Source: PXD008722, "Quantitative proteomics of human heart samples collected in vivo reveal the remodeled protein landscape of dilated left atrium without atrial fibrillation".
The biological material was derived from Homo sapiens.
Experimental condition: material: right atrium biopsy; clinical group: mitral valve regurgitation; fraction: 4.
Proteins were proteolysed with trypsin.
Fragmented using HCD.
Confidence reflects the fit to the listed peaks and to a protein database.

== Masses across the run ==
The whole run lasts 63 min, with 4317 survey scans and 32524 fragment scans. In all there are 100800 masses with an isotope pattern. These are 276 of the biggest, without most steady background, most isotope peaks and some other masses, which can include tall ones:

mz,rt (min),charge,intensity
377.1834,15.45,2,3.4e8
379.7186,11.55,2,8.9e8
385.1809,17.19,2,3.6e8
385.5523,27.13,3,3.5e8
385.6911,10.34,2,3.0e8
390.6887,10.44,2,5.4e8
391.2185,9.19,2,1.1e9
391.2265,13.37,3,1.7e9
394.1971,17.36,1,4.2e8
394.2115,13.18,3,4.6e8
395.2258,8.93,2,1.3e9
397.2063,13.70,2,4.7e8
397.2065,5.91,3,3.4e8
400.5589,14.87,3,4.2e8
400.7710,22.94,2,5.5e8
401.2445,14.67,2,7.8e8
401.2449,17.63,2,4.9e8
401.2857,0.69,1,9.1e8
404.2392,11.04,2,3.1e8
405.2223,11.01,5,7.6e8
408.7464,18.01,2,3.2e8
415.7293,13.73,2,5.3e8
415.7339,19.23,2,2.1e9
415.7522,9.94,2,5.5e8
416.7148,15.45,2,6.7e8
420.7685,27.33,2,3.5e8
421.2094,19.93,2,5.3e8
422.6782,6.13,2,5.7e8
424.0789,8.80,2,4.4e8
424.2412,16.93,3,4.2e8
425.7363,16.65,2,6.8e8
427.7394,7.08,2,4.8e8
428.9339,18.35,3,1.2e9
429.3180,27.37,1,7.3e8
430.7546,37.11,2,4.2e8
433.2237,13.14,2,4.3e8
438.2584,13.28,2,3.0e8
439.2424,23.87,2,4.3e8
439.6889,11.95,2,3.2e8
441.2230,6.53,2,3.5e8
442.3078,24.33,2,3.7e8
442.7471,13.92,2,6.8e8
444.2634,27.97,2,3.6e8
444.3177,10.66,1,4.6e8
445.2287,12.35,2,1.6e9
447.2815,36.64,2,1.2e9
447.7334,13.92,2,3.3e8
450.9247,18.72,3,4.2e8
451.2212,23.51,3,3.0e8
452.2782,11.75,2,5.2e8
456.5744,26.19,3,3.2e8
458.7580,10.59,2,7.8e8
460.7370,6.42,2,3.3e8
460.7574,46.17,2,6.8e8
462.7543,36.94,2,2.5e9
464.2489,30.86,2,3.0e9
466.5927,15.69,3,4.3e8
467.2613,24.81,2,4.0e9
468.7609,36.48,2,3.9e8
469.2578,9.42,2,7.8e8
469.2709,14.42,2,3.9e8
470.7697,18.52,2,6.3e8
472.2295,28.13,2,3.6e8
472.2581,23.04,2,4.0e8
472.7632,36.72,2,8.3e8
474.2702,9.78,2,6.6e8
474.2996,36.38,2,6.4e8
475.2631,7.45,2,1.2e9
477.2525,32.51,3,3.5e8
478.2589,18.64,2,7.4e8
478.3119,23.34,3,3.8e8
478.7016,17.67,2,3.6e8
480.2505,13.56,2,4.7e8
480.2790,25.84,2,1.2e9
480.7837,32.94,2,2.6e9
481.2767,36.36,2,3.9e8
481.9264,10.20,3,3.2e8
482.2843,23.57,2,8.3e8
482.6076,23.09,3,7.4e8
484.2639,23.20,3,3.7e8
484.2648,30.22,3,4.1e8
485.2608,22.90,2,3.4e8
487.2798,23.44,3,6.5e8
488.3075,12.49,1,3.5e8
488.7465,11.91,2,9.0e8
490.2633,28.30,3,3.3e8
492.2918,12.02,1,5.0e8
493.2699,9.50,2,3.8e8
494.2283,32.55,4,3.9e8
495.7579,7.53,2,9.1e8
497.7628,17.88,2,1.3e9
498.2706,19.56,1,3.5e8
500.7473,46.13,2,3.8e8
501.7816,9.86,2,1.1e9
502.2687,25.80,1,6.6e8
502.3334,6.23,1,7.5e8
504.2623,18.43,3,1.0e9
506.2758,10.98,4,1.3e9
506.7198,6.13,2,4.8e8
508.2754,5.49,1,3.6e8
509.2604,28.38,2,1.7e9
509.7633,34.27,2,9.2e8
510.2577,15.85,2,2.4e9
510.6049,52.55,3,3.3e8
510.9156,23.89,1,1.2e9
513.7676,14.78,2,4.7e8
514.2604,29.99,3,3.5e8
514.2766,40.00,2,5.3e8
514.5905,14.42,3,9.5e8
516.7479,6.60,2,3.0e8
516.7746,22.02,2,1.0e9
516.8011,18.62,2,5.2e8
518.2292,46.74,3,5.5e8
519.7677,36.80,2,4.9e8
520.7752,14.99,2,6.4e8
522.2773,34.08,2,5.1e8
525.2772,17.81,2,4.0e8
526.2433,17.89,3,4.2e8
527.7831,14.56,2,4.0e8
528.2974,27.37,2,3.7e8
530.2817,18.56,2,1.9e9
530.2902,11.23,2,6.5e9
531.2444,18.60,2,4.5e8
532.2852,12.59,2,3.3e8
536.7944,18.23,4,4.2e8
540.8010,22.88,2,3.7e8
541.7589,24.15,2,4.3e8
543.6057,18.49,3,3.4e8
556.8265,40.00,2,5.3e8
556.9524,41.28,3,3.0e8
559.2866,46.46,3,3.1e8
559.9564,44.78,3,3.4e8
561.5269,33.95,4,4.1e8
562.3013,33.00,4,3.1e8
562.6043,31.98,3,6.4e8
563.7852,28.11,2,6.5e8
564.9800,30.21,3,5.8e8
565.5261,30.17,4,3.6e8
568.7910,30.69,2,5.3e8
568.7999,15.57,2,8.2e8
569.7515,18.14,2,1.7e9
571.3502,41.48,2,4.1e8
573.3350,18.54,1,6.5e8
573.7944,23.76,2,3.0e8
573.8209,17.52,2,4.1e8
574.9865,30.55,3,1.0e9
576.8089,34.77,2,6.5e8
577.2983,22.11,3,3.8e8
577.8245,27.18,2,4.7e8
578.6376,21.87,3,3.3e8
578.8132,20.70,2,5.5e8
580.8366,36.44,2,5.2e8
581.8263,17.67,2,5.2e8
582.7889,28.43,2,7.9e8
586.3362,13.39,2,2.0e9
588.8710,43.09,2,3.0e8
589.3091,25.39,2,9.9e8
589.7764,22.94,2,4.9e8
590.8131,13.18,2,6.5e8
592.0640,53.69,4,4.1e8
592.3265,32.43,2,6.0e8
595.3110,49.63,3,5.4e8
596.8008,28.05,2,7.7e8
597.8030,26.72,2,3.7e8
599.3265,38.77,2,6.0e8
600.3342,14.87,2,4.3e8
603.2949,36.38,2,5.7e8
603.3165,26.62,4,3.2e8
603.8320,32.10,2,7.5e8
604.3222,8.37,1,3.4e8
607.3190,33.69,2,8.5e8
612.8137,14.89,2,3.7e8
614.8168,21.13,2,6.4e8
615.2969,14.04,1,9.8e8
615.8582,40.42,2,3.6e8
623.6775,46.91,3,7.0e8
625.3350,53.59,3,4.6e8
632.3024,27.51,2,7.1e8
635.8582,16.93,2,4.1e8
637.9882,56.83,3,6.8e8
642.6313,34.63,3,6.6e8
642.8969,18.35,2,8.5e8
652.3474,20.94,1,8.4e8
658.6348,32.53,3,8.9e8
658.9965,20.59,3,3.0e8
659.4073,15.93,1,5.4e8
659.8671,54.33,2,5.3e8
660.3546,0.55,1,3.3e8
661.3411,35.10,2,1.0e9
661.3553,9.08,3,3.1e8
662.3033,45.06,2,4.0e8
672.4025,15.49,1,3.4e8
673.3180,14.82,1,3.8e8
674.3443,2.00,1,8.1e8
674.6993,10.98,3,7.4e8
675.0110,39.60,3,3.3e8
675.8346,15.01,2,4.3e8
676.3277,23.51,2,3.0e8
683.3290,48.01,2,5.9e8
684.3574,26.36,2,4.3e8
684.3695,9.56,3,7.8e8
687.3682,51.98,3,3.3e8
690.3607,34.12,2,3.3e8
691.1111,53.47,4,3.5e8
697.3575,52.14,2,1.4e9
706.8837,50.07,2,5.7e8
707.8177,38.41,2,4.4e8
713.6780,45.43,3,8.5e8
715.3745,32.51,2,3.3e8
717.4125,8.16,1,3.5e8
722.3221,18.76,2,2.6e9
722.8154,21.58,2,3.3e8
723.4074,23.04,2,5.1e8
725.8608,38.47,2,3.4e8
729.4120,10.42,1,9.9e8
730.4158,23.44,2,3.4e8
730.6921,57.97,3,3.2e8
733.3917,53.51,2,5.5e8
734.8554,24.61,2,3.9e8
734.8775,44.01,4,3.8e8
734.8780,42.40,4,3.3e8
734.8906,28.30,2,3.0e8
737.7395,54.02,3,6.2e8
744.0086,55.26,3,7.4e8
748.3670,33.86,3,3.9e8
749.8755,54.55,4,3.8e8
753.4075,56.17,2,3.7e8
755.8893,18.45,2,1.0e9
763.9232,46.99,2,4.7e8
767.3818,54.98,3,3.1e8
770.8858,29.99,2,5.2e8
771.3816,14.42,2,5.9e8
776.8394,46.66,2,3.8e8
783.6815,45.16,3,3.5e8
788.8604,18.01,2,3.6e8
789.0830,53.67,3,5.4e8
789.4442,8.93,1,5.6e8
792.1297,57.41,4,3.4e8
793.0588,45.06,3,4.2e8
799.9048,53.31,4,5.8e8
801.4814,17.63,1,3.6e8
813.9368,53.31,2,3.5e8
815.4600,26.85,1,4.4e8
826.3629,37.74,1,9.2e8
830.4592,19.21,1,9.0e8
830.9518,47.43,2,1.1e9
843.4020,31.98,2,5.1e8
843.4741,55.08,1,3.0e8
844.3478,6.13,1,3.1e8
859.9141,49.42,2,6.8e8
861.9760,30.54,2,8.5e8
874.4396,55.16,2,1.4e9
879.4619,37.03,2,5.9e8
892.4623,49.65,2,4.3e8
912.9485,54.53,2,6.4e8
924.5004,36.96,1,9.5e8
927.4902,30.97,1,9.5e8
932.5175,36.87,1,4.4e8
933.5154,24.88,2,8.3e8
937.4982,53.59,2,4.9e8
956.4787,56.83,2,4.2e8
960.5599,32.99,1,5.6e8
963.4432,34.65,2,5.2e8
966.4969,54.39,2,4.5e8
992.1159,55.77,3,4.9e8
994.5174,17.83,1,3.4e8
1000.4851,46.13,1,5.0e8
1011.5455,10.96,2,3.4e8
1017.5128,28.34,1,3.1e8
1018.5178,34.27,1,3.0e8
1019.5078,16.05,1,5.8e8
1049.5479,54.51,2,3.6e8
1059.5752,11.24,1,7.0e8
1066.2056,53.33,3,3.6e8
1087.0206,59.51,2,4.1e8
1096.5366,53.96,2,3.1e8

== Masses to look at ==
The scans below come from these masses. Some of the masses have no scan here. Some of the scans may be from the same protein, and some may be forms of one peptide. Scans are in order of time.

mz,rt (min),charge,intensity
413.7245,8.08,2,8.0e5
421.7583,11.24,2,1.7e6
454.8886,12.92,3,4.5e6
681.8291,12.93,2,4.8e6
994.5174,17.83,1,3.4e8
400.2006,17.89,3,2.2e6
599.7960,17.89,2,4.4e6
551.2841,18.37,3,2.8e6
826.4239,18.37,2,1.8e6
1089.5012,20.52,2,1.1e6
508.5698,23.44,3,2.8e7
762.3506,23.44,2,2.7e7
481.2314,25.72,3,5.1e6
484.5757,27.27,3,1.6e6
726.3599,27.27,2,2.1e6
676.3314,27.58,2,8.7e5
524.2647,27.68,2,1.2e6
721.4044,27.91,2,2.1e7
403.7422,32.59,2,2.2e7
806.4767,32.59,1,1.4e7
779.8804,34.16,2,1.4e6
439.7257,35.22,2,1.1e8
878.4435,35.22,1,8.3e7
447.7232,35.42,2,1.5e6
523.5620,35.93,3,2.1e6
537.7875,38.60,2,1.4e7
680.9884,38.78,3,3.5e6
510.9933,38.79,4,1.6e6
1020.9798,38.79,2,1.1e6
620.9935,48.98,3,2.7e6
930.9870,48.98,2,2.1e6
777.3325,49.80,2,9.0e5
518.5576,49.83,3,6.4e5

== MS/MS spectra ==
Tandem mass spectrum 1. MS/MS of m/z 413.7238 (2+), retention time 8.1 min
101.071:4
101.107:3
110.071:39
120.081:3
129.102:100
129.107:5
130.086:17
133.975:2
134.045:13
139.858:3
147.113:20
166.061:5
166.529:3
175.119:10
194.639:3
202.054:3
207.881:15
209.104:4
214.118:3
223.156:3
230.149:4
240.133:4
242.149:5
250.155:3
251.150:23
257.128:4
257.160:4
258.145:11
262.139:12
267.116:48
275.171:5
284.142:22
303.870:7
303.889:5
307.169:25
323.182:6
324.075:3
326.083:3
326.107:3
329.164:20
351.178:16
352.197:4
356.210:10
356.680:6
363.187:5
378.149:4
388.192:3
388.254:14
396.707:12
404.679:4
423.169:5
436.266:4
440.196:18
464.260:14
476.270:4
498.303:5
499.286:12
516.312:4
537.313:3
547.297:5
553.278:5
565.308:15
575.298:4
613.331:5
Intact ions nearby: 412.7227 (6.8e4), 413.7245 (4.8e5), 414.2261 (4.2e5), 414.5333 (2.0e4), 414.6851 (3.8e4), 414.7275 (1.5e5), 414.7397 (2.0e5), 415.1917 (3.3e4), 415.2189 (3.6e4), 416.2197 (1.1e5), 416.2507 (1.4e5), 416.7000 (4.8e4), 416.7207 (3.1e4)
Peak identities: 134.045 = y1, 262.139 = y2, 363.187 = y3, 476.270 = y4, 613.331 = y5, 307.169 = y5^2, 214.118 = b3, 351.178 = b4, 464.260 = b5, 565.308 = b6, 547.297 = b6-H2O, 323.182 = a4, 436.266 = a5, 537.313 = a6, 352.197 = int. HLT, 101.107 = imm. K, 110.071 = imm. H
ID: GGVHLTKD (firm, 98%)

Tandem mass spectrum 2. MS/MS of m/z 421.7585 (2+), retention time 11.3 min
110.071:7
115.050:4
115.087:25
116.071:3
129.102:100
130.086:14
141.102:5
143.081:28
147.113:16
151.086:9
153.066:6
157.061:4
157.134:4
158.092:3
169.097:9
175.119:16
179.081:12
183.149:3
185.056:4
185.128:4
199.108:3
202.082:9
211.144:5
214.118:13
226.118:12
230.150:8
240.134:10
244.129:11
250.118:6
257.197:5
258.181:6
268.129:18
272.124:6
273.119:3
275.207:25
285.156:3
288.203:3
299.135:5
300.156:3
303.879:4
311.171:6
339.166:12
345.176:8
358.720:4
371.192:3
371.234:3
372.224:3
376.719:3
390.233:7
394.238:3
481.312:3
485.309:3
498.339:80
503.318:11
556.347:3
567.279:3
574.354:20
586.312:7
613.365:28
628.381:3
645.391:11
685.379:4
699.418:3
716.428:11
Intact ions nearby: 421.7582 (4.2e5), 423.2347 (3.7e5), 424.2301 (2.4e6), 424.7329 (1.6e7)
Peak identities: 175.119 = y1, 288.203 = y2, 498.339 = y4, 613.365 = y5, 371.234 = y6^2, 230.150 = b2, 345.176 = b3, 158.092 = y1-NH3, 481.312 = y4-NH3
ID: TKDPIIR (good, 85%); alternatively TKDPLLR (speculative, 10%)
These differ only by I and L, which have the same mass.

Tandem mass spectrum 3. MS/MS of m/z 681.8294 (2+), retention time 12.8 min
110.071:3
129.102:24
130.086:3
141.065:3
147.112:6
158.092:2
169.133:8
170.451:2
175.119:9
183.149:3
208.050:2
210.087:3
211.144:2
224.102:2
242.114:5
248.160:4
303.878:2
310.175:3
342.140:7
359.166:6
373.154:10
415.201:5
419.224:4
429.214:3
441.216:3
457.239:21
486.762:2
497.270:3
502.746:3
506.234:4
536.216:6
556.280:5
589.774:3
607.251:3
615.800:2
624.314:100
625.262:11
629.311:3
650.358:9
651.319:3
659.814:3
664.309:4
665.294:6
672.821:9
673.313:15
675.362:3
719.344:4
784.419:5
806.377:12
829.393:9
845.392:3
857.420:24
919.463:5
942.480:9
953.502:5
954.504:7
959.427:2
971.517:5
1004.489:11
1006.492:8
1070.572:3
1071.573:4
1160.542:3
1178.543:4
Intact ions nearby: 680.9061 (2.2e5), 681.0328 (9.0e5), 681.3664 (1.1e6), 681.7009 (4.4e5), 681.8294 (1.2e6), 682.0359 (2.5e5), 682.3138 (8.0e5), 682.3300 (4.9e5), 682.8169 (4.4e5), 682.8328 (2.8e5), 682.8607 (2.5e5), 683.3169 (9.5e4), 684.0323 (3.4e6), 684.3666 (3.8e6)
Peak identities: 175.119 = y1, 857.420 = y7, 429.214 = y7^2, 1004.489 = y8, 502.746 = y8^2, 624.314 = y10^2, 359.166 = b3, 506.234 = b4, 845.392 = b7, 959.427 = b8, 158.092 = y1-NH3, 615.800 = y10-NH3^2, 342.140 = b3-NH3, 672.821 = prec-H2O^2, 673.313 = prec-NH3^2
ID: DSRFPNQNQTR (firm, 99%)

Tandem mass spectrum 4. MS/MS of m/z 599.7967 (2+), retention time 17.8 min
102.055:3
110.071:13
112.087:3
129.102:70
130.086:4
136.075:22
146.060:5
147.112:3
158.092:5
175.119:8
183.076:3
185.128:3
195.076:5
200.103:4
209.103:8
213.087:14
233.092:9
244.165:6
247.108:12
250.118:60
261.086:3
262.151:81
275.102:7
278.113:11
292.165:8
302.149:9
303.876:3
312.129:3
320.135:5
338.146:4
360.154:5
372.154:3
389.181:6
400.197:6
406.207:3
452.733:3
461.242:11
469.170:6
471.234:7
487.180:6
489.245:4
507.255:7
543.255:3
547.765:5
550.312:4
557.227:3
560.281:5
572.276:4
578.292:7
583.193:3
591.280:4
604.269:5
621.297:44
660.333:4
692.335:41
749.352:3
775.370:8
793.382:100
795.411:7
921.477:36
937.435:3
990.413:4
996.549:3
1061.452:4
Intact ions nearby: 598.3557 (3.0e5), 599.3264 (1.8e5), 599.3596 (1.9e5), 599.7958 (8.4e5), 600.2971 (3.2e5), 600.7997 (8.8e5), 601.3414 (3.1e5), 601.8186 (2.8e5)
Peak identities: 175.119 = y1, 262.151 = y2, 621.297 = y5, 692.335 = y6, 793.382 = y7, 921.477 = y8, 461.242 = y8^2, 278.113 = b2, 406.207 = b3, 507.255 = b4, 578.292 = b5, 937.435 = b8, 158.092 = y1-NH3, 360.154 = y3-NH3, 604.269 = y5-NH3, 302.149 = y5-H2O^2, 775.370 = y7-H2O, 452.733 = y8-NH3^2, 261.086 = b2-NH3, 389.181 = b3-NH3, 489.245 = b4-H2O, 560.281 = b5-H2O, 250.118 = a2, 591.280 = prec-NH3^2, 292.165 = int. YK, 112.087 = imm. R-NH3, 136.075 = imm. Y
ID: NYKTAPFDSR (firm, 99%)

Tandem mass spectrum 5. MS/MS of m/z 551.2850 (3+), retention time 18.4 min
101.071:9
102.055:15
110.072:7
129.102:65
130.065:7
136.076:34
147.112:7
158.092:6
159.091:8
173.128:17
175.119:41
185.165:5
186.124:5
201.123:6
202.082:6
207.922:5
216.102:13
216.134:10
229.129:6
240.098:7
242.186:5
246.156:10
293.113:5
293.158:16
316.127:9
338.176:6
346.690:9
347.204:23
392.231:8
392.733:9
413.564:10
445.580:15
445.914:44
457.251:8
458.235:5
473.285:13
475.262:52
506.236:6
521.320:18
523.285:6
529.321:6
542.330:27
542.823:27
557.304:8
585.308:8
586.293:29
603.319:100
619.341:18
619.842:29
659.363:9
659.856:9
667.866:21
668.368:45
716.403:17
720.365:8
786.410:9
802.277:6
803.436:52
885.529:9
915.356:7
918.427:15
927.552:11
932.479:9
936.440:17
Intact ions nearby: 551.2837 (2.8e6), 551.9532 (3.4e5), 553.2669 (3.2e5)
Peak identities: 175.119 = y1, 246.156 = y2, 347.204 = y3, 475.262 = y4, 603.319 = y5, 716.403 = y6, 803.436 = y7, 932.479 = y8, 242.186 = b2, 557.304 = b5, 720.365 = b6, 936.440 = b8, 158.092 = y1-NH3, 229.129 = y2-NH3, 457.251 = y4-H2O, 458.235 = y4-NH3, 585.308 = y5-H2O, 586.293 = y5-NH3, 293.158 = y5-H2O^2, 786.410 = y7-NH3, 918.427 = b8-H2O, 173.128 = int. SI-CO, 201.123 = int. SI, 202.082 = int. NS, 293.113 = int. YE, 316.127 = int. NSN, 101.071 = imm. Q, 102.055 = imm. E, 136.076 = imm. Y
ID: LKNSNYESIQQTAR (firm, 98%)

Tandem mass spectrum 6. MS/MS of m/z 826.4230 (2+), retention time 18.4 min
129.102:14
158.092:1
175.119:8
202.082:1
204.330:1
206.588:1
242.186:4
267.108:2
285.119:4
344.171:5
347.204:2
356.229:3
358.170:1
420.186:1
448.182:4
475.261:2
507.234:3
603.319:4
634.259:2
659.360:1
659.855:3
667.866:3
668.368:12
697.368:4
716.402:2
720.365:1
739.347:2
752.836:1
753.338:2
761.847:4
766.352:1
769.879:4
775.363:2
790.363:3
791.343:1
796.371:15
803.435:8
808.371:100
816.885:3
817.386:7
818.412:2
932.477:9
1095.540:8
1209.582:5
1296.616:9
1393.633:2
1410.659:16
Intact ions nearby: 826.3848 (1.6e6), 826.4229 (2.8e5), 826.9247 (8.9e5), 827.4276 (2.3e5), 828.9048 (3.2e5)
Same neutral mass as scan 5, at another charge and at about the same time. Recurring here: scan 5's b6, y1, y3, y4, y5, y6, y7 and y8.
Peak identities: 175.119 = y1, 347.204 = y3, 475.261 = y4, 603.319 = y5, 716.402 = y6, 803.435 = y7, 932.477 = y8, 1095.540 = y9, 1209.582 = y10, 1296.616 = y11, 1410.659 = y12, 769.879 = y13^2, 242.186 = b2, 356.229 = b3, 720.365 = b6, 158.092 = y1-NH3, 1393.633 = y12-NH3, 358.170 = int. QQT
ID: LKNSNYESIQQTAR (firm, 99%)

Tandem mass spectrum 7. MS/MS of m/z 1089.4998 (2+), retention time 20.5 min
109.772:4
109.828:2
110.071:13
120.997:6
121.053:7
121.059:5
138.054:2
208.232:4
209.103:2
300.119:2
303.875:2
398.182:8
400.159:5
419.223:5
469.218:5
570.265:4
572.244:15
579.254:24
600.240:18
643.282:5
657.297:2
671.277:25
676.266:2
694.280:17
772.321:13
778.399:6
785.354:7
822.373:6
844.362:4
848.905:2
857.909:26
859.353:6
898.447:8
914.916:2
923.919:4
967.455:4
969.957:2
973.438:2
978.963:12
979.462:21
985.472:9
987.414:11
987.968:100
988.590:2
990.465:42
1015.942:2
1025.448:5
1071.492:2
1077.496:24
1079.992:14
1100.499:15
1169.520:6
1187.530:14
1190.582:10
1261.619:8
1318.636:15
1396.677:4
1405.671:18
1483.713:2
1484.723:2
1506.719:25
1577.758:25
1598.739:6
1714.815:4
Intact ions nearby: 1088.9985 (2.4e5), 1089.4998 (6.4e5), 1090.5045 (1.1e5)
Peak identities: 419.223 = y4, 579.254 = y5, 694.280 = y6, 822.373 = y7, 990.465 = y9, 1077.496 = y10, 1190.582 = y11, 1261.619 = y12, 1318.636 = y13, 1405.671 = y14, 1506.719 = y15, 1577.758 = y16, 1714.815 = y17, 857.909 = y17^2, 987.968 = y19^2, 300.119 = b3, 600.240 = b5, 671.277 = b6, 772.321 = b7, 859.353 = b8, 987.414 = b10, 1100.499 = b11, 1187.530 = b12, 1483.713 = b15, 1598.739 = b16, 1015.942 = b20^2, 676.266 = y6-H2O, 973.438 = y9-NH3, 848.905 = y17-H2O^2, 978.963 = y19-H2O^2, 979.462 = y19-NH3^2, 1169.520 = b12-H2O, 572.244 = a5, 643.282 = a6, 1079.992 = prec-H2O^2, 209.103 = int. HA, 398.182 = int. PYH, 469.218 = int. PYHA, 570.265 = int. PYHAT, 657.297 = int. PYHATS, 110.071 = imm. H, 1484.723 = b15+i
ID: SDPYHATSGALSPAKDC(+57.02)GSQK isolated at M+1 (firm, 99%)

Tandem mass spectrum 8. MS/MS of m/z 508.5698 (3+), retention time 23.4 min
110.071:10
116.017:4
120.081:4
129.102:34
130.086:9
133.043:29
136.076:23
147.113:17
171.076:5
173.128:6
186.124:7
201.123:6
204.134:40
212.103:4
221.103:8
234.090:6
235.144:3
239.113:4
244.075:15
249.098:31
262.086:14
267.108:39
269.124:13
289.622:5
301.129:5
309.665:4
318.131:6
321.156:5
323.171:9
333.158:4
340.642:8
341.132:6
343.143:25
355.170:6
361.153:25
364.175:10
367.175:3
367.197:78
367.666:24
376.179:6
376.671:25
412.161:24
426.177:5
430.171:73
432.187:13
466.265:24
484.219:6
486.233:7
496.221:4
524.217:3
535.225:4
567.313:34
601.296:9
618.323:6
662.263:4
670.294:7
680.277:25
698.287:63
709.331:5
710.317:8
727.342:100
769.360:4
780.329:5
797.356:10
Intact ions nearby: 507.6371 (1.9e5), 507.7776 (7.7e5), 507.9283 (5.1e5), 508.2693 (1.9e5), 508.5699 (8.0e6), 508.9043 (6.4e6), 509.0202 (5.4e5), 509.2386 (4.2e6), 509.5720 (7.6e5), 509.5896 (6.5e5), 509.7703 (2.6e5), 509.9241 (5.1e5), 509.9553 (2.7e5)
Peak identities: 147.113 = y1, 204.134 = y2, 367.197 = y3, 466.265 = y4, 567.313 = y5, 727.342 = y6, 364.175 = y6^2, 267.108 = b2, 430.171 = b3, 698.287 = b6, 797.356 = b7, 129.102 = y1-H2O, 130.086 = y1-NH3, 186.124 = y2-H2O, 709.331 = y6-H2O, 710.317 = y6-NH3, 355.170 = y6-H2O^2, 249.098 = b2-H2O, 412.161 = b3-H2O, 680.277 = b6-H2O, 340.642 = b6-H2O^2, 341.132 = b6-NH3^2, 780.329 = b7-NH3, 239.113 = a2, 670.294 = a6, 769.360 = a7, 173.128 = int. TV-CO, 201.123 = int. TV, 212.103 = int. PN, 234.090 = int. C(+57.02)T-CO, 244.075 = int. C(+57.02)T-H2O, 262.086 = int. C(+57.02)T, 269.124 = int. PNG, 301.129 = int. HY, 343.143 = int. VC(+57.02)T-H2O, 361.153 = int. VC(+57.02)T, 432.187 = int. YPNG, 524.217 = int. C(+57.02)TVY, 110.071 = imm. H, 133.043 = imm. C(cam), 136.076 = imm. Y
ID: EHYPNGVC(+57.02)TVYGK (firm, 99%)

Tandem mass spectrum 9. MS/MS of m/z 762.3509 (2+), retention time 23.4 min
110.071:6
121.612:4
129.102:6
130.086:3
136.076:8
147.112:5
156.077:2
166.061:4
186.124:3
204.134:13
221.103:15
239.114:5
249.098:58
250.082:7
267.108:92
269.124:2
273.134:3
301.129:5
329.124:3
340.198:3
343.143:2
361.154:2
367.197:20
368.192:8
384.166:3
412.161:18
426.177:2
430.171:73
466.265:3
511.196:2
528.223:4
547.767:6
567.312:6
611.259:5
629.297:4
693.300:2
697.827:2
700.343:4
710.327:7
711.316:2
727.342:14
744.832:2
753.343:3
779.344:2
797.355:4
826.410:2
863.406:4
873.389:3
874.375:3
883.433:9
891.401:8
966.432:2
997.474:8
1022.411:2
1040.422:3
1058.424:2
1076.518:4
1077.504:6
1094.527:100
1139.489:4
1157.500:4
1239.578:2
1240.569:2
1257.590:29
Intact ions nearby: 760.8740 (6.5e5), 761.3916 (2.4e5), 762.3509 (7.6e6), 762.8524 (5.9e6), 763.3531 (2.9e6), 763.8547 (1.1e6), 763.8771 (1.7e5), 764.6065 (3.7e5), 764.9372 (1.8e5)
The same neutral mass as scan 8, at another charge and at about the same time. The peaks in common include that scan's b3, b7, y1, y2, y3, y4, y5 and y6.
Peak identities: 147.112 = y1, 204.134 = y2, 367.197 = y3, 466.265 = y4, 567.312 = y5, 727.342 = y6, 826.410 = y7, 883.433 = y8, 997.474 = y9, 1094.527 = y10, 547.767 = y10^2, 1257.590 = y11, 629.297 = y11^2, 697.827 = y12^2, 267.108 = b2, 430.171 = b3, 797.355 = b7, 1058.424 = b9, 1157.500 = b10, 129.102 = y1-H2O, 130.086 = y1-NH3, 186.124 = y2-H2O, 1076.518 = y10-H2O, 1077.504 = y10-NH3, 1239.578 = y11-H2O, 1240.569 = y11-NH3, 249.098 = b2-H2O, 412.161 = b3-H2O, 779.344 = b7-H2O, 1040.422 = b9-H2O, 1139.489 = b10-H2O, 239.114 = a2, 753.343 = prec-H2O^2, 269.124 = int. PNG, 273.134 = int. HY-CO, 301.129 = int. HY, 343.143 = int. VC(+57.02)T-H2O, 361.154 = int. VC(+57.02)T, 368.192 = int. PNGV, 528.223 = int. PNGVC(+57.02), 110.071 = imm. H, 136.076 = imm. Y
ID: EHYPNGVC(+57.02)TVYGK (firm, 99%)

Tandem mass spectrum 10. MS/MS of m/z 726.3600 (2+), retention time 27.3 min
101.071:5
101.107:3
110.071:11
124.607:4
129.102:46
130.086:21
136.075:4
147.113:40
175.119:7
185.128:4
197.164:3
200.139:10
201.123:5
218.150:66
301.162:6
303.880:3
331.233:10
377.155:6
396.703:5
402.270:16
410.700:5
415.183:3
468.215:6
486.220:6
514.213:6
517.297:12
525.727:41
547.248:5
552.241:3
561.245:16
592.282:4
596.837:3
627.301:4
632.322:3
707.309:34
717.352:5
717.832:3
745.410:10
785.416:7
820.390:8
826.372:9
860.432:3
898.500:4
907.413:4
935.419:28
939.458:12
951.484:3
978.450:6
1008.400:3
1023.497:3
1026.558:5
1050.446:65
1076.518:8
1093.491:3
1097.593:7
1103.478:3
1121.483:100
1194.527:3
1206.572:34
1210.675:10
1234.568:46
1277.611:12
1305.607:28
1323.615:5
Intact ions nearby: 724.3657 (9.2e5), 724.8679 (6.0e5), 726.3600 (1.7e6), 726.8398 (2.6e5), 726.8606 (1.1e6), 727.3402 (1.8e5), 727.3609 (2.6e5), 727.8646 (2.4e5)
Peak identities: 147.113 = y1, 218.150 = y2, 331.233 = y3, 402.270 = y4, 517.297 = y5, 632.322 = y6, 745.410 = y7, 860.432 = y8, 1023.497 = y9, 301.162 = b3, 592.282 = b5, 707.309 = b6, 820.390 = b7, 410.700 = b7^2, 935.419 = b8, 468.215 = b8^2, 1050.446 = b9, 525.727 = b9^2, 1121.483 = b10, 561.245 = b10^2, 1234.568 = b11, 1305.607 = b12, 129.102 = y1-H2O, 130.086 = y1-NH3, 200.139 = y2-H2O, 201.123 = y2-NH3, 1103.478 = b10-H2O, 552.241 = b10-H2O^2, 1093.491 = a10, 1206.572 = a11, 1277.611 = a12, 717.352 = prec-H2O^2, 185.128 = int. AI, 415.183 = int. IDDA, 101.071 = imm. Q, 101.107 = imm. K, 136.075 = imm. Y
ID: SGRQYDIDDAIAK (firm, 99%)

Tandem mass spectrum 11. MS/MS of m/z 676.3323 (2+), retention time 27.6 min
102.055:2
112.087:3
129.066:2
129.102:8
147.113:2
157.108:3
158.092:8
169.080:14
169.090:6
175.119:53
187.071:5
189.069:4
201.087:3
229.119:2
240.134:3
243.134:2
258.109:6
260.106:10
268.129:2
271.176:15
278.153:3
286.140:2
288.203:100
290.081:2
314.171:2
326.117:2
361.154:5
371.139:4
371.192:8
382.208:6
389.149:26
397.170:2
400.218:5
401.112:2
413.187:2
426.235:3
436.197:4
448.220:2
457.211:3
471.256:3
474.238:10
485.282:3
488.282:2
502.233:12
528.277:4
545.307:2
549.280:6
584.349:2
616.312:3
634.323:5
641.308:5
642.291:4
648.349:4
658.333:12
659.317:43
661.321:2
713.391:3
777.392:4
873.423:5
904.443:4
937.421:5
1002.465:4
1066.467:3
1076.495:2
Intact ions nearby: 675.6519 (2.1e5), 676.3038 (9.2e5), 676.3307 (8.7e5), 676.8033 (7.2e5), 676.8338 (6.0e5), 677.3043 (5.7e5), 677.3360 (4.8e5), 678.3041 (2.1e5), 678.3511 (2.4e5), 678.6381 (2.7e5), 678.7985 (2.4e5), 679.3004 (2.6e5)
Peak identities: no assignments
ID: no reliable match

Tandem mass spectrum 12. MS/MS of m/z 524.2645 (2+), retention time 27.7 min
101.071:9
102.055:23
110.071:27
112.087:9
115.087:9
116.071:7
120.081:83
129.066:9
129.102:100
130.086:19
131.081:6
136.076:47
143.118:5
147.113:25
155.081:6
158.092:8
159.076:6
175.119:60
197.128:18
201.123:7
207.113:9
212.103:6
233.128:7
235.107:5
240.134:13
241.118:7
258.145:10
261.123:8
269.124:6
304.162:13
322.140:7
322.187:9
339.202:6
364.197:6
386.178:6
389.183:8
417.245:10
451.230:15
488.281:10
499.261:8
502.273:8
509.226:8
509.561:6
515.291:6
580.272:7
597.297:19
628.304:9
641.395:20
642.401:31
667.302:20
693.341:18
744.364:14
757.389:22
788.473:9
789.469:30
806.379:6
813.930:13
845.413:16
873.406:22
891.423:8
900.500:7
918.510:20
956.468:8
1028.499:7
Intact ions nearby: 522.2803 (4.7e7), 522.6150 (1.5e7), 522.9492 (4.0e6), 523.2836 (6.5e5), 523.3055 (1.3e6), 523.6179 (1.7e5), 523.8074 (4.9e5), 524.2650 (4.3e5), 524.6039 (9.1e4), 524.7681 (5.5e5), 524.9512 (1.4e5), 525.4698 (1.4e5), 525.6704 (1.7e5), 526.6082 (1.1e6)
Peak identities: 175.119 = y1, 304.162 = y2, 451.230 = y3, 580.272 = y4, 667.302 = y5, 597.297 = b5, 744.364 = b6, 873.406 = b7, 158.092 = y1-NH3, 806.379 = y6-NH3, 207.113 = b2-H2O, 364.197 = b3-NH3, 197.128 = a2, 845.413 = a7, 101.071 = imm. Q, 102.055 = imm. E, 112.087 = imm. R-NH3, 120.081 = imm. F
ID: (-17.03)-QLRSEFER (firm, 99%)

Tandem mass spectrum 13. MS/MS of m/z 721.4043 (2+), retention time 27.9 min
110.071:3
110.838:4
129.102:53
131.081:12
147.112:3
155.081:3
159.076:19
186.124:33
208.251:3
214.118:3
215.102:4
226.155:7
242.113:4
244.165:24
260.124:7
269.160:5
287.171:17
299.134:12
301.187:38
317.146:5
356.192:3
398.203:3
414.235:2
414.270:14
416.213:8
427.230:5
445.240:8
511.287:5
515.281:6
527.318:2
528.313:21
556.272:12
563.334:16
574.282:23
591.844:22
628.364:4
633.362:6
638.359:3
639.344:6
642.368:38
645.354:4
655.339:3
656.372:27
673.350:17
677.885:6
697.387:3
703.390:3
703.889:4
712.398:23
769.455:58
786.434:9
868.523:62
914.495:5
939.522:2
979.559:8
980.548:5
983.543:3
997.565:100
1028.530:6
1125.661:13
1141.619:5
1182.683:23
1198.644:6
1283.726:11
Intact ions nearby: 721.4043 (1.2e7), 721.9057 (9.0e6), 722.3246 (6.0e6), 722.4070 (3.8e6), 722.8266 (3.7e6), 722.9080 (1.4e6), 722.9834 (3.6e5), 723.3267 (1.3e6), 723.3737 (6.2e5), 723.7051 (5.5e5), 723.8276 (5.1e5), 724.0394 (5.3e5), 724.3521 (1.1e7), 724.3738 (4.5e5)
Peak identities: 147.112 = y1, 244.165 = y2, 301.187 = y3, 414.270 = y4, 528.313 = y5, 656.372 = y6, 769.455 = y7, 868.523 = y8, 997.565 = y9, 1125.661 = y10, 563.334 = y10^2, 1182.683 = y11, 591.844 = y11^2, 1283.726 = y12, 642.368 = y12^2, 677.885 = y13^2, 159.076 = b2, 260.124 = b3, 317.146 = b4, 445.240 = b5, 574.282 = b6, 673.350 = b7, 786.434 = b8, 914.495 = b9, 1028.530 = b10, 1141.619 = b11, 1198.644 = b12, 129.102 = y1-H2O, 226.155 = y2-H2O, 511.287 = y5-NH3, 639.344 = y6-NH3, 979.559 = y9-H2O, 980.548 = y9-NH3, 633.362 = y12-H2O^2, 242.113 = b3-H2O, 299.134 = b4-H2O, 427.230 = b5-H2O, 556.272 = b6-H2O, 655.339 = b7-H2O, 131.081 = a2, 645.354 = a7, 712.398 = prec-H2O^2, 155.081 = int. GP, 186.124 = int. GK, 269.160 = int. TGK-H2O, 287.171 = int. TGK, 356.192 = int. LQN, 414.235 = int. GKEV, 416.213 = int. TGKE
ID: SATGKEVLQNLGPK (firm, 99%)

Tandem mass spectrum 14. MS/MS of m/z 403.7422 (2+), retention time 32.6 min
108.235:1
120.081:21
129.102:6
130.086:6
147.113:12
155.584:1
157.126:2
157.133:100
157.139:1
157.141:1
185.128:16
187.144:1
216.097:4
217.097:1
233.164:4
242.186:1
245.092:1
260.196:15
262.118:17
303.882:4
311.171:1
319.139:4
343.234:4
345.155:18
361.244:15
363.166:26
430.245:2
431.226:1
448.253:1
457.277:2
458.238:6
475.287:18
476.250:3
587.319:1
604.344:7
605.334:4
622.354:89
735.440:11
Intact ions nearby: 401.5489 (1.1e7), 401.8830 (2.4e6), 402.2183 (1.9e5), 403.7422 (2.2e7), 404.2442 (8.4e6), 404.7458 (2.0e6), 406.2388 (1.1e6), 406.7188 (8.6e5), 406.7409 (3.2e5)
Peak identities: 147.113 = y1, 260.196 = y2, 361.244 = y3, 475.287 = y4, 622.354 = y5, 735.440 = y6, 185.128 = b2, 129.102 = y1-H2O, 130.086 = y1-NH3, 242.186 = y2-H2O, 343.234 = y3-H2O, 457.277 = y4-H2O, 604.344 = y5-H2O, 605.334 = y5-NH3, 157.133 = a2, 216.097 = int. NT, 262.118 = int. FN, 345.155 = int. FNT-H2O, 363.166 = int. FNT, 476.250 = int. LFNT, 120.081 = imm. F
ID: ALFNTLK (firm, 99%)

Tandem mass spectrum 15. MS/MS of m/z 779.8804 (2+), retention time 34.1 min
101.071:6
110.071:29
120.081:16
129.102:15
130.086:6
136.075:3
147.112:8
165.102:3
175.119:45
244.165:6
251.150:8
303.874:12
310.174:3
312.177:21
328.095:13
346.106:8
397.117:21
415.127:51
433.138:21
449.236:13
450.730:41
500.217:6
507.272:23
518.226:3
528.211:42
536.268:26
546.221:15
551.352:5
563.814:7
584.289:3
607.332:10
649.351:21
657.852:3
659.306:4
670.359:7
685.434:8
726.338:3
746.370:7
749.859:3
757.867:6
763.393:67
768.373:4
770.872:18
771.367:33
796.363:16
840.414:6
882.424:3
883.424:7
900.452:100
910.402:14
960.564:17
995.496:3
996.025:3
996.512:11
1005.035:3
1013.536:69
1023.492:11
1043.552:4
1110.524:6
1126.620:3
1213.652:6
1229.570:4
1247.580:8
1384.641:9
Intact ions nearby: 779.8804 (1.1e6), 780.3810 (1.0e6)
Peak identities: 175.119 = y1, 312.177 = y2, 449.236 = y3, 536.268 = y4, 649.351 = y5, 763.393 = y6, 900.452 = y7, 450.730 = y7^2, 1013.536 = y8, 507.272 = y8^2, 1126.620 = y9, 563.814 = y9^2, 1213.652 = y10, 607.332 = y10^2, 657.852 = y11^2, 346.106 = b3, 433.138 = b4, 546.221 = b5, 659.306 = b6, 796.363 = b7, 910.402 = b8, 1023.492 = b9, 1110.524 = b10, 1247.580 = b11, 1384.641 = b12, 746.370 = y6-NH3, 883.424 = y7-NH3, 996.512 = y8-NH3, 328.095 = b3-H2O, 415.127 = b4-H2O, 528.211 = b5-H2O, 1229.570 = b11-H2O, 518.226 = a5, 768.373 = a7, 995.496 = a9, 770.872 = prec-H2O^2, 771.367 = prec-NH3^2, 251.150 = int. LH, 110.071 = imm. H
ID: C(+39.99)TTSILHNLSHHR (fair, 75%)

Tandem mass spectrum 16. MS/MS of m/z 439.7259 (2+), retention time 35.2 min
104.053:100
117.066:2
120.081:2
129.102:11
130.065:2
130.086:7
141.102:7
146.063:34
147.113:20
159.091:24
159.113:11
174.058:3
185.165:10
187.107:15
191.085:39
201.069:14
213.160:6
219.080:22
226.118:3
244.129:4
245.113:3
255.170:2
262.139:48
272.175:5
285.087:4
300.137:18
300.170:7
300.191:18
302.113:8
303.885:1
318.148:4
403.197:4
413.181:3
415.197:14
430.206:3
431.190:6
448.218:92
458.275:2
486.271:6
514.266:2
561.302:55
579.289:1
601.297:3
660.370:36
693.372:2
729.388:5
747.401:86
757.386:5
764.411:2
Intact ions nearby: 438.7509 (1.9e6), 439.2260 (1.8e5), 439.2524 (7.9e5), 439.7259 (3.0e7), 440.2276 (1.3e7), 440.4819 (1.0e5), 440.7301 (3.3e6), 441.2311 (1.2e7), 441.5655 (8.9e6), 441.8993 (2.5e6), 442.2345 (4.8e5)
Peak identities: 147.113 = y1, 262.139 = y2, 448.218 = y3, 561.302 = y4, 660.370 = y5, 747.401 = y6, 219.080 = b2, 318.148 = b3, 129.102 = y1-H2O, 130.086 = y1-NH3, 244.129 = y2-H2O, 245.113 = y2-NH3, 430.206 = y3-H2O, 431.190 = y3-NH3, 729.388 = y6-H2O, 201.069 = b2-H2O, 300.137 = b3-H2O, 191.085 = a2, 159.113 = int. SV-CO, 185.165 = int. VI-CO, 187.107 = int. SV, 213.160 = int. VI, 272.175 = int. IW-CO, 300.170 = int. IW, 300.191 = int. SVI, 302.113 = int. WD, 415.197 = int. IWD, 486.271 = int. SVIW, 514.266 = int. VIWD, 104.053 = imm. M, 159.091 = imm. W
ID: MSVIWDK (firm, 99%)

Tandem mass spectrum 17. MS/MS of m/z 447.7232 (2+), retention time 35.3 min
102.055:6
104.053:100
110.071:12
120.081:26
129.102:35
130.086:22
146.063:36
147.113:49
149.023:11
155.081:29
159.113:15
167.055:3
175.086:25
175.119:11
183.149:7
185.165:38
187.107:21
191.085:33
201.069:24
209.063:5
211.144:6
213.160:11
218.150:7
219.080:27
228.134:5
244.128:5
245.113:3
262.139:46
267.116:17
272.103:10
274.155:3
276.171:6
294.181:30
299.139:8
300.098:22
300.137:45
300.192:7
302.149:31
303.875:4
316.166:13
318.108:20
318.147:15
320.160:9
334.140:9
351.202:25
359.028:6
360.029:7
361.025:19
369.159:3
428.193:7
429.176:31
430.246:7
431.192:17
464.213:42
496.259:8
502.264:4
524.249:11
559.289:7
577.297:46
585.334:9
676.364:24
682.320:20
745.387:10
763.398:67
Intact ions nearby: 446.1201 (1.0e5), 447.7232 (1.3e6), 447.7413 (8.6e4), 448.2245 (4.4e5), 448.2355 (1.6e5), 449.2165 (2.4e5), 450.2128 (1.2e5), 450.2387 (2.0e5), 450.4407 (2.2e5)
Relative to scan 16, the neutral mass is about 15.99 Da heavier. Recurring here: scan 16's b2, b3, y1 and y2. Shifted by that mass: that scan's y3 to 464.213, y4 to 577.297, y5 to 676.364, y6 to 763.398.
Peak identities: 147.113 = y1, 262.139 = y2, 464.213 = y3, 577.297 = y4, 676.364 = y5, 763.398 = y6, 219.080 = b2, 318.147 = b3, 129.102 = y1-H2O, 130.086 = y1-NH3, 244.128 = y2-H2O, 245.113 = y2-NH3, 559.289 = y4-H2O, 745.387 = y6-H2O, 201.069 = b2-H2O, 300.137 = b3-H2O, 191.085 = a2, 159.113 = int. SV-CO, 185.165 = int. VI-CO, 187.107 = int. SV, 213.160 = int. VI, 300.192 = int. SVI, 316.166 = int. IW(+15.99), 318.108 = int. W(+15.99)D, 431.192 = int. IW(+15.99)D, 502.264 = int. SVIW(+15.99), 104.053 = imm. M
ID: MSVIW(+15.99)DK (good, 90%)

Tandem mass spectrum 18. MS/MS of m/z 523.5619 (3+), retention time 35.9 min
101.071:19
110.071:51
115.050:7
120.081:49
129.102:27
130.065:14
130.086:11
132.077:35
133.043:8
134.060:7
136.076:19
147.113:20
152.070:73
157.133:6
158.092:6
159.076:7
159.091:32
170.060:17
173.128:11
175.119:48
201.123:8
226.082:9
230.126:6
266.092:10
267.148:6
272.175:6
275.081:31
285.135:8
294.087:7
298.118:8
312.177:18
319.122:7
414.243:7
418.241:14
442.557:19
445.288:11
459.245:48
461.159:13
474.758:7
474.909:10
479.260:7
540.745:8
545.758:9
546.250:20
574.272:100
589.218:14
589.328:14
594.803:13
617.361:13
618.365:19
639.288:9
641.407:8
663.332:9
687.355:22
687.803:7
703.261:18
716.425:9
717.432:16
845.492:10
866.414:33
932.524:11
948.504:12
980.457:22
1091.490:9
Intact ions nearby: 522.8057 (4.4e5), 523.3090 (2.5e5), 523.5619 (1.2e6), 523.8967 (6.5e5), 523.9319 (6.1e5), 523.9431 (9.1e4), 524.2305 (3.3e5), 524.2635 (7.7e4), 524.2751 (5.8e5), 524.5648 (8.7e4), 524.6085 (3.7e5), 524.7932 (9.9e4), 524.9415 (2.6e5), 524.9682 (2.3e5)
Peak identities: no assignments
ID: not identified

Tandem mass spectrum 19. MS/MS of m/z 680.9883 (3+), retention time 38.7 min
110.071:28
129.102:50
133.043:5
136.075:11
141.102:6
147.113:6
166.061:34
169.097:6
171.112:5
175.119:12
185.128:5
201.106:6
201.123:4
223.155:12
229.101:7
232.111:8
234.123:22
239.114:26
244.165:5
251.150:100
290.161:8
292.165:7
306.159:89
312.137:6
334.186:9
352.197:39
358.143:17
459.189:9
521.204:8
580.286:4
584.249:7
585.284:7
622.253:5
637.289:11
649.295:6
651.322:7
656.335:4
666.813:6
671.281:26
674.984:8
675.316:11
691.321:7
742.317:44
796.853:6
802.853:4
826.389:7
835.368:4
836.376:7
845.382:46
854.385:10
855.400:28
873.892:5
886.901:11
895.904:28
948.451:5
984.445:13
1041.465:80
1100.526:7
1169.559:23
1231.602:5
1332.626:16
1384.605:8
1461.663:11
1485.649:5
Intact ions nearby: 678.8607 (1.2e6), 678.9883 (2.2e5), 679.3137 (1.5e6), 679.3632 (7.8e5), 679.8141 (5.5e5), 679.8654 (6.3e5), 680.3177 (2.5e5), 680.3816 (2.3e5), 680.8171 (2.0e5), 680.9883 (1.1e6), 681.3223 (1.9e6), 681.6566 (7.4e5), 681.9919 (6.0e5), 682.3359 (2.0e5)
Peak identities: 175.119 = y1, 306.159 = y2, 584.249 = y4, 671.281 = y5, 742.317 = y6, 855.400 = y7, 984.445 = y8, 1041.465 = y9, 1169.559 = y10, 585.284 = y10^2, 1332.626 = y11, 666.813 = y11^2, 1461.663 = y12, 796.853 = y13^2, 845.382 = y14^2, 895.904 = y15^2, 251.150 = b2, 352.197 = b3, 580.286 = b5, 836.376 = y14-H2O^2, 886.901 = y15-H2O^2, 334.186 = b3-H2O, 691.321 = b6-H2O, 854.385 = b7-H2O, 223.155 = a2, 674.984 = prec-H2O^3, 675.316 = prec-NH3^3, 185.128 = int. LA, 201.106 = int. PM-CO, 229.101 = int. PM, 239.114 = int. HT, 292.165 = int. YK, 358.143 = int. PME, 459.189 = int. TPME, 521.204 = int. PMEY, 110.071 = imm. H, 136.075 = imm. Y
ID: IHTPMEYKGELASYDMR (firm, 99%)

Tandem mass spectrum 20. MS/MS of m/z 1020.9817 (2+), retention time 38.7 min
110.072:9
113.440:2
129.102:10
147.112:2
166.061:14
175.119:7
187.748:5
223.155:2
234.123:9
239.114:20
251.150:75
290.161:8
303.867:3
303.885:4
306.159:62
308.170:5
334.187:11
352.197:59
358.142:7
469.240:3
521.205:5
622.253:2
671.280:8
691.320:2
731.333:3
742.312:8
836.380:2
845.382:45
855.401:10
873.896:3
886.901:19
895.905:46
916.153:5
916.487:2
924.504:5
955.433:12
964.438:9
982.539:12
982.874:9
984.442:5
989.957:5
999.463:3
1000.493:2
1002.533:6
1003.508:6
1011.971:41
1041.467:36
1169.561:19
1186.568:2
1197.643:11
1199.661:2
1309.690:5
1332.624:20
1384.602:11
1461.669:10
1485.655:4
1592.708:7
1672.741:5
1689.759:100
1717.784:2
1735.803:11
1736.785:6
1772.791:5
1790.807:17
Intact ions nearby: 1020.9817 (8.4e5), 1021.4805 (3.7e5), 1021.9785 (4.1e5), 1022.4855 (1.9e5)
The same neutral mass as scan 19, at another charge and at about the same time. The peaks in common include scan 19's y7, y8, y9, y10, y11, y12, y14^2 and y15^2.
Peak identities: 175.119 = y1, 306.159 = y2, 671.280 = y5, 742.312 = y6, 855.401 = y7, 984.442 = y8, 1041.467 = y9, 1169.561 = y10, 1332.624 = y11, 1461.669 = y12, 731.333 = y12^2, 1592.708 = y13, 1689.759 = y14, 845.382 = y14^2, 1790.807 = y15, 895.905 = y15^2, 964.438 = y16^2, 251.150 = b2, 352.197 = b3, 1000.493 = b8, 1735.803 = b15, 1672.741 = y14-NH3, 836.380 = y14-H2O^2, 1772.791 = y15-H2O, 886.901 = y15-H2O^2, 955.433 = y16-H2O^2, 334.187 = b3-H2O, 691.320 = b6-H2O, 1717.784 = b15-H2O, 223.155 = a2, 1011.971 = prec-H2O^2, 239.114 = int. HT, 358.142 = int. PME, 521.205 = int. PMEY, 110.072 = imm. H
ID: IHTPMEYKGELASYDMR (firm, 99%)

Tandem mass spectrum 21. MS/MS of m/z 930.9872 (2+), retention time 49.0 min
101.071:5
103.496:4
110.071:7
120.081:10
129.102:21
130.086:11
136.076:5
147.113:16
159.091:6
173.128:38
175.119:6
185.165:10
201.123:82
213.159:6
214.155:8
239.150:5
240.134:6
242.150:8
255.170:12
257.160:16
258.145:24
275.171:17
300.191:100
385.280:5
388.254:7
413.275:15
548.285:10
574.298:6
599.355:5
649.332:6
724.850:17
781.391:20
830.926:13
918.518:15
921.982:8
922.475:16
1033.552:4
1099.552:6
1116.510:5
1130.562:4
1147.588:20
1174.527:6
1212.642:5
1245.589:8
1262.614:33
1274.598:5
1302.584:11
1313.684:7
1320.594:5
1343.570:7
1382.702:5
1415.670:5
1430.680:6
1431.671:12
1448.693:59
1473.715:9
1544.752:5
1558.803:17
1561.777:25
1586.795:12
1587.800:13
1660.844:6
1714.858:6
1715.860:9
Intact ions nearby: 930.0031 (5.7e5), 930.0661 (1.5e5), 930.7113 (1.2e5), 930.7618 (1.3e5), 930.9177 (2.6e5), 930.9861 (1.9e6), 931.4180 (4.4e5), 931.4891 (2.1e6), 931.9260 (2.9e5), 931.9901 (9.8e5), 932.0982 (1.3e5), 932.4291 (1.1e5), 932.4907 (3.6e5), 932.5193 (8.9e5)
Peak identities: 147.113 = y1, 275.171 = y2, 388.254 = y3, 548.285 = y4, 649.332 = y5, 918.518 = y7, 1033.552 = y8, 1147.588 = y9, 574.298 = y9^2, 1262.614 = y10, 1448.693 = y11, 724.850 = y11^2, 1561.777 = y12, 781.391 = y12^2, 1660.844 = y13, 830.926 = y13^2, 201.123 = b2, 300.191 = b3, 413.275 = b4, 599.355 = b5, 1099.552 = b9, 1212.642 = b10, 1313.684 = b11, 1473.715 = b12, 1586.795 = b13, 1714.858 = b14, 129.102 = y1-H2O, 130.086 = y1-NH3, 257.160 = y2-H2O, 258.145 = y2-NH3, 1130.562 = y9-NH3, 1245.589 = y10-NH3, 1430.680 = y11-H2O, 1431.671 = y11-NH3, 1544.752 = y12-NH3, 173.128 = a2, 385.280 = a4, 1558.803 = a13, 921.982 = prec-H2O^2, 922.475 = prec-NH3^2, 185.165 = int. LV-CO, 213.159 = int. LV, 214.155 = int. IQ-CO, 242.150 = int. IQ, 101.071 = imm. Q, 159.091 = imm. W, 1587.800 = b13+i, 1715.860 = b14+i
ID: SLVIWDNDRLTC(+57.02)IQK (firm, 99%)

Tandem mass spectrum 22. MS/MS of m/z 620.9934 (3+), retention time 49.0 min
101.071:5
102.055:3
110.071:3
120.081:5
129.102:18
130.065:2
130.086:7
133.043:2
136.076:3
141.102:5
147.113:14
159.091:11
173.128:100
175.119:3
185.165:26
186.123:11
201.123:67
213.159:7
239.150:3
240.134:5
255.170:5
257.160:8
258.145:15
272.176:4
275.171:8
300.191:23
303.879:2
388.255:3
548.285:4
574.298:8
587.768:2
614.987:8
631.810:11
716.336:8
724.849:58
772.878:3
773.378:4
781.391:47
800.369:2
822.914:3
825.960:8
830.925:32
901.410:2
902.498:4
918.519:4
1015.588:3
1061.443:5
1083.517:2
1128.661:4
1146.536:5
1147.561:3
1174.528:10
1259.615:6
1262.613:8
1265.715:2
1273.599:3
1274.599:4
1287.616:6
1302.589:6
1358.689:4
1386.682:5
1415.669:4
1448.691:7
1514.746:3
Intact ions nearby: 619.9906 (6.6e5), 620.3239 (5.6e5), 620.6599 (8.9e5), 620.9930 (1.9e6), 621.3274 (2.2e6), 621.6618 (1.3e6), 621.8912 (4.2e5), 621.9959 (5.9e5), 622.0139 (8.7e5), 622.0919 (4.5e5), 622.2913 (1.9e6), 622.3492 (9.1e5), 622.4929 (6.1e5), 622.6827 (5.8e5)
Same neutral mass as scan 21, at another charge and at about the same time. The peaks in common include that scan's y4, y7, y9^2, y10, y11, y11^2, y12^2 and y13^2.
Peak identities: 147.113 = y1, 275.171 = y2, 388.255 = y3, 548.285 = y4, 918.519 = y7, 574.298 = y9^2, 1262.613 = y10, 631.810 = y10^2, 1448.691 = y11, 724.849 = y11^2, 781.391 = y12^2, 830.925 = y13^2, 201.123 = b2, 300.191 = b3, 129.102 = y1-H2O, 130.086 = y1-NH3, 257.160 = y2-H2O, 258.145 = y2-NH3, 716.336 = y11-NH3^2, 772.878 = y12-NH3^2, 173.128 = a2, 614.987 = prec-H2O^3, 185.165 = int. LV-CO, 213.159 = int. LV, 101.071 = imm. Q, 133.043 = imm. C(cam), 159.091 = imm. W, 773.378 = y12-NH3^2+i
ID: SLVIWDNDRLTC(+57.02)IQK (firm, 99%)

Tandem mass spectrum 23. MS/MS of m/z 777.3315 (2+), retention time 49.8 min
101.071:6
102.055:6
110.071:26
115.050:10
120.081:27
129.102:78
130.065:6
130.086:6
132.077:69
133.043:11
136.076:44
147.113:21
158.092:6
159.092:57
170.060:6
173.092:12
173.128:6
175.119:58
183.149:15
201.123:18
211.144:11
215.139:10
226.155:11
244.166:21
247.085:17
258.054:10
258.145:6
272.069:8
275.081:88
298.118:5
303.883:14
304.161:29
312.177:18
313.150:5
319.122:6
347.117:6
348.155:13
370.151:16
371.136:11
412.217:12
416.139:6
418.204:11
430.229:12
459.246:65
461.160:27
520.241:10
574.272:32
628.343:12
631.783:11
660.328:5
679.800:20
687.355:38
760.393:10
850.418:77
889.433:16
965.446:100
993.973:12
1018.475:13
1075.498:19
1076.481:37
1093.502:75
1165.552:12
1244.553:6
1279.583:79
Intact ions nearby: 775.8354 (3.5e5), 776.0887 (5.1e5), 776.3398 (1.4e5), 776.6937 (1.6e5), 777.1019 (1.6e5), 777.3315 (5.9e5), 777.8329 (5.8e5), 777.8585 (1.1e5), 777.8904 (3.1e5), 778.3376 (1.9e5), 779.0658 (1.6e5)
Peak identities: 175.119 = y1, 312.177 = y2, 459.246 = y3, 574.272 = y4, 687.355 = y5, 850.418 = y6, 965.446 = y7, 1093.502 = y8, 1279.583 = y9, 275.081 = b2, 461.160 = b3, 158.092 = y1-NH3, 1075.498 = y8-H2O, 1076.481 = y8-NH3, 631.783 = y9-NH3^2, 258.054 = b2-NH3, 247.085 = a2, 319.122 = int. C(+57.02)W-CO, 347.117 = int. C(+57.02)W, 520.241 = int. QN(+0.98)YL, 101.071 = imm. Q, 110.071 = imm. H, 120.081 = imm. F, 133.043 = imm. C(cam), 136.076 = imm. Y, 159.092 = imm. W
ID: NC(+57.02)WQN(+0.98)YLDFHR (firm, 99%)

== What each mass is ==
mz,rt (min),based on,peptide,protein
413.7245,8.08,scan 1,GGVHLTKD,SUCLG2
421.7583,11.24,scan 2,TKDPIIR,ARMCX1 (or a close relative)
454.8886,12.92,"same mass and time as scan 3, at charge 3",DSRFPNQNQTR,COX6B1
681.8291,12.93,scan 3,DSRFPNQNQTR,COX6B1
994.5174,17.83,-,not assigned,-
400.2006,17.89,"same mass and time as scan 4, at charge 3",NYKTAPFDSR,COX6B1
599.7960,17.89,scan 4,NYKTAPFDSR,COX6B1
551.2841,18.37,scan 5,LKNSNYESIQQTAR,PPTC7
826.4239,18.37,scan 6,LKNSNYESIQQTAR,PPTC7
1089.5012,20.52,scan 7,SDPYHATSGALSPAKDC(+57.02)GSQK isolated at M+1,GJA1
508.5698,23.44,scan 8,EHYPNGVC(+57.02)TVYGK,CAPZA2
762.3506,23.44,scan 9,EHYPNGVC(+57.02)TVYGK,CAPZA2
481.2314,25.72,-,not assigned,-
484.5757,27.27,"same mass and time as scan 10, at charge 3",SGRQYDIDDAIAK,PLEC
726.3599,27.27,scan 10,SGRQYDIDDAIAK,PLEC
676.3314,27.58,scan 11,not assigned,-
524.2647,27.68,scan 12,(-17.03)-QLRSEFER,PLEC
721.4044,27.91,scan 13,SATGKEVLQNLGPK,DPYSL3
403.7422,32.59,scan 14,ALFNTLK,ARMCX1
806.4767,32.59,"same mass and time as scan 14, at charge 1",ALFNTLK,ARMCX1
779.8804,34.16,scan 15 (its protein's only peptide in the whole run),C(+39.99)TTSILHNLSHHR (uncertain),"JUP, if the peptide is right (rests on one peptide)"
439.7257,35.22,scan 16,MSVIWDK,DPYSL3 (or a close relative)
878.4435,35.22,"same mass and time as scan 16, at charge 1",MSVIWDK,DPYSL3 (or a close relative)
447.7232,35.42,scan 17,MSVIW(+15.99)DK,DPYSL3 (or a close relative)
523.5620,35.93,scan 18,not assigned,-
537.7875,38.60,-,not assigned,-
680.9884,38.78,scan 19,IHTPMEYKGELASYDMR,IDH3B
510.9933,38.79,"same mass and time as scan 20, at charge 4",IHTPMEYKGELASYDMR,IDH3B
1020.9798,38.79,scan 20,IHTPMEYKGELASYDMR,IDH3B
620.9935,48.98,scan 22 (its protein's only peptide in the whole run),SLVIWDNDRLTC(+57.02)IQK,RBP7 (rests on one peptide)
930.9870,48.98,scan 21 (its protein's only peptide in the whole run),SLVIWDNDRLTC(+57.02)IQK,RBP7 (rests on one peptide)
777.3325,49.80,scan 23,NC(+57.02)WQN(+0.98)YLDFHR,COX6B1
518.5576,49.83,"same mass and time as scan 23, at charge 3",NC(+57.02)WQN(+0.98)YLDFHR,COX6B1

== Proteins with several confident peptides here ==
- Scans 2 and 14: 2 peptides of Armadillo repeat-containing X-linked protein 1 (ARMCX1, Q9P291). These scans cover residues 110-116 and 258-264 of its 453 residues. 1 of the peptides could also come from a close relative.
- Scans 3, 4 and 23: 3 peptides of Cytochrome c oxidase subunit 6B1 (COX6B1, P14854). These scans cover residues 11-39 of its 86 residues.
- Scans 10 and 12: 2 peptides of Plectin (PLEC, Q15149). These scans cover residues 520-527 and 4336-4348 of its 4684 residues.
- Scans 13, 16 and 17: 2 peptides of Isoform LCRMP-4 of Dihydropyrimidinase-related protein 3 (DPYSL3, Q14195-2). These scans cover residues 112-125 and 476-482 of its 684 residues. 1 of the peptides could also come from a close relative.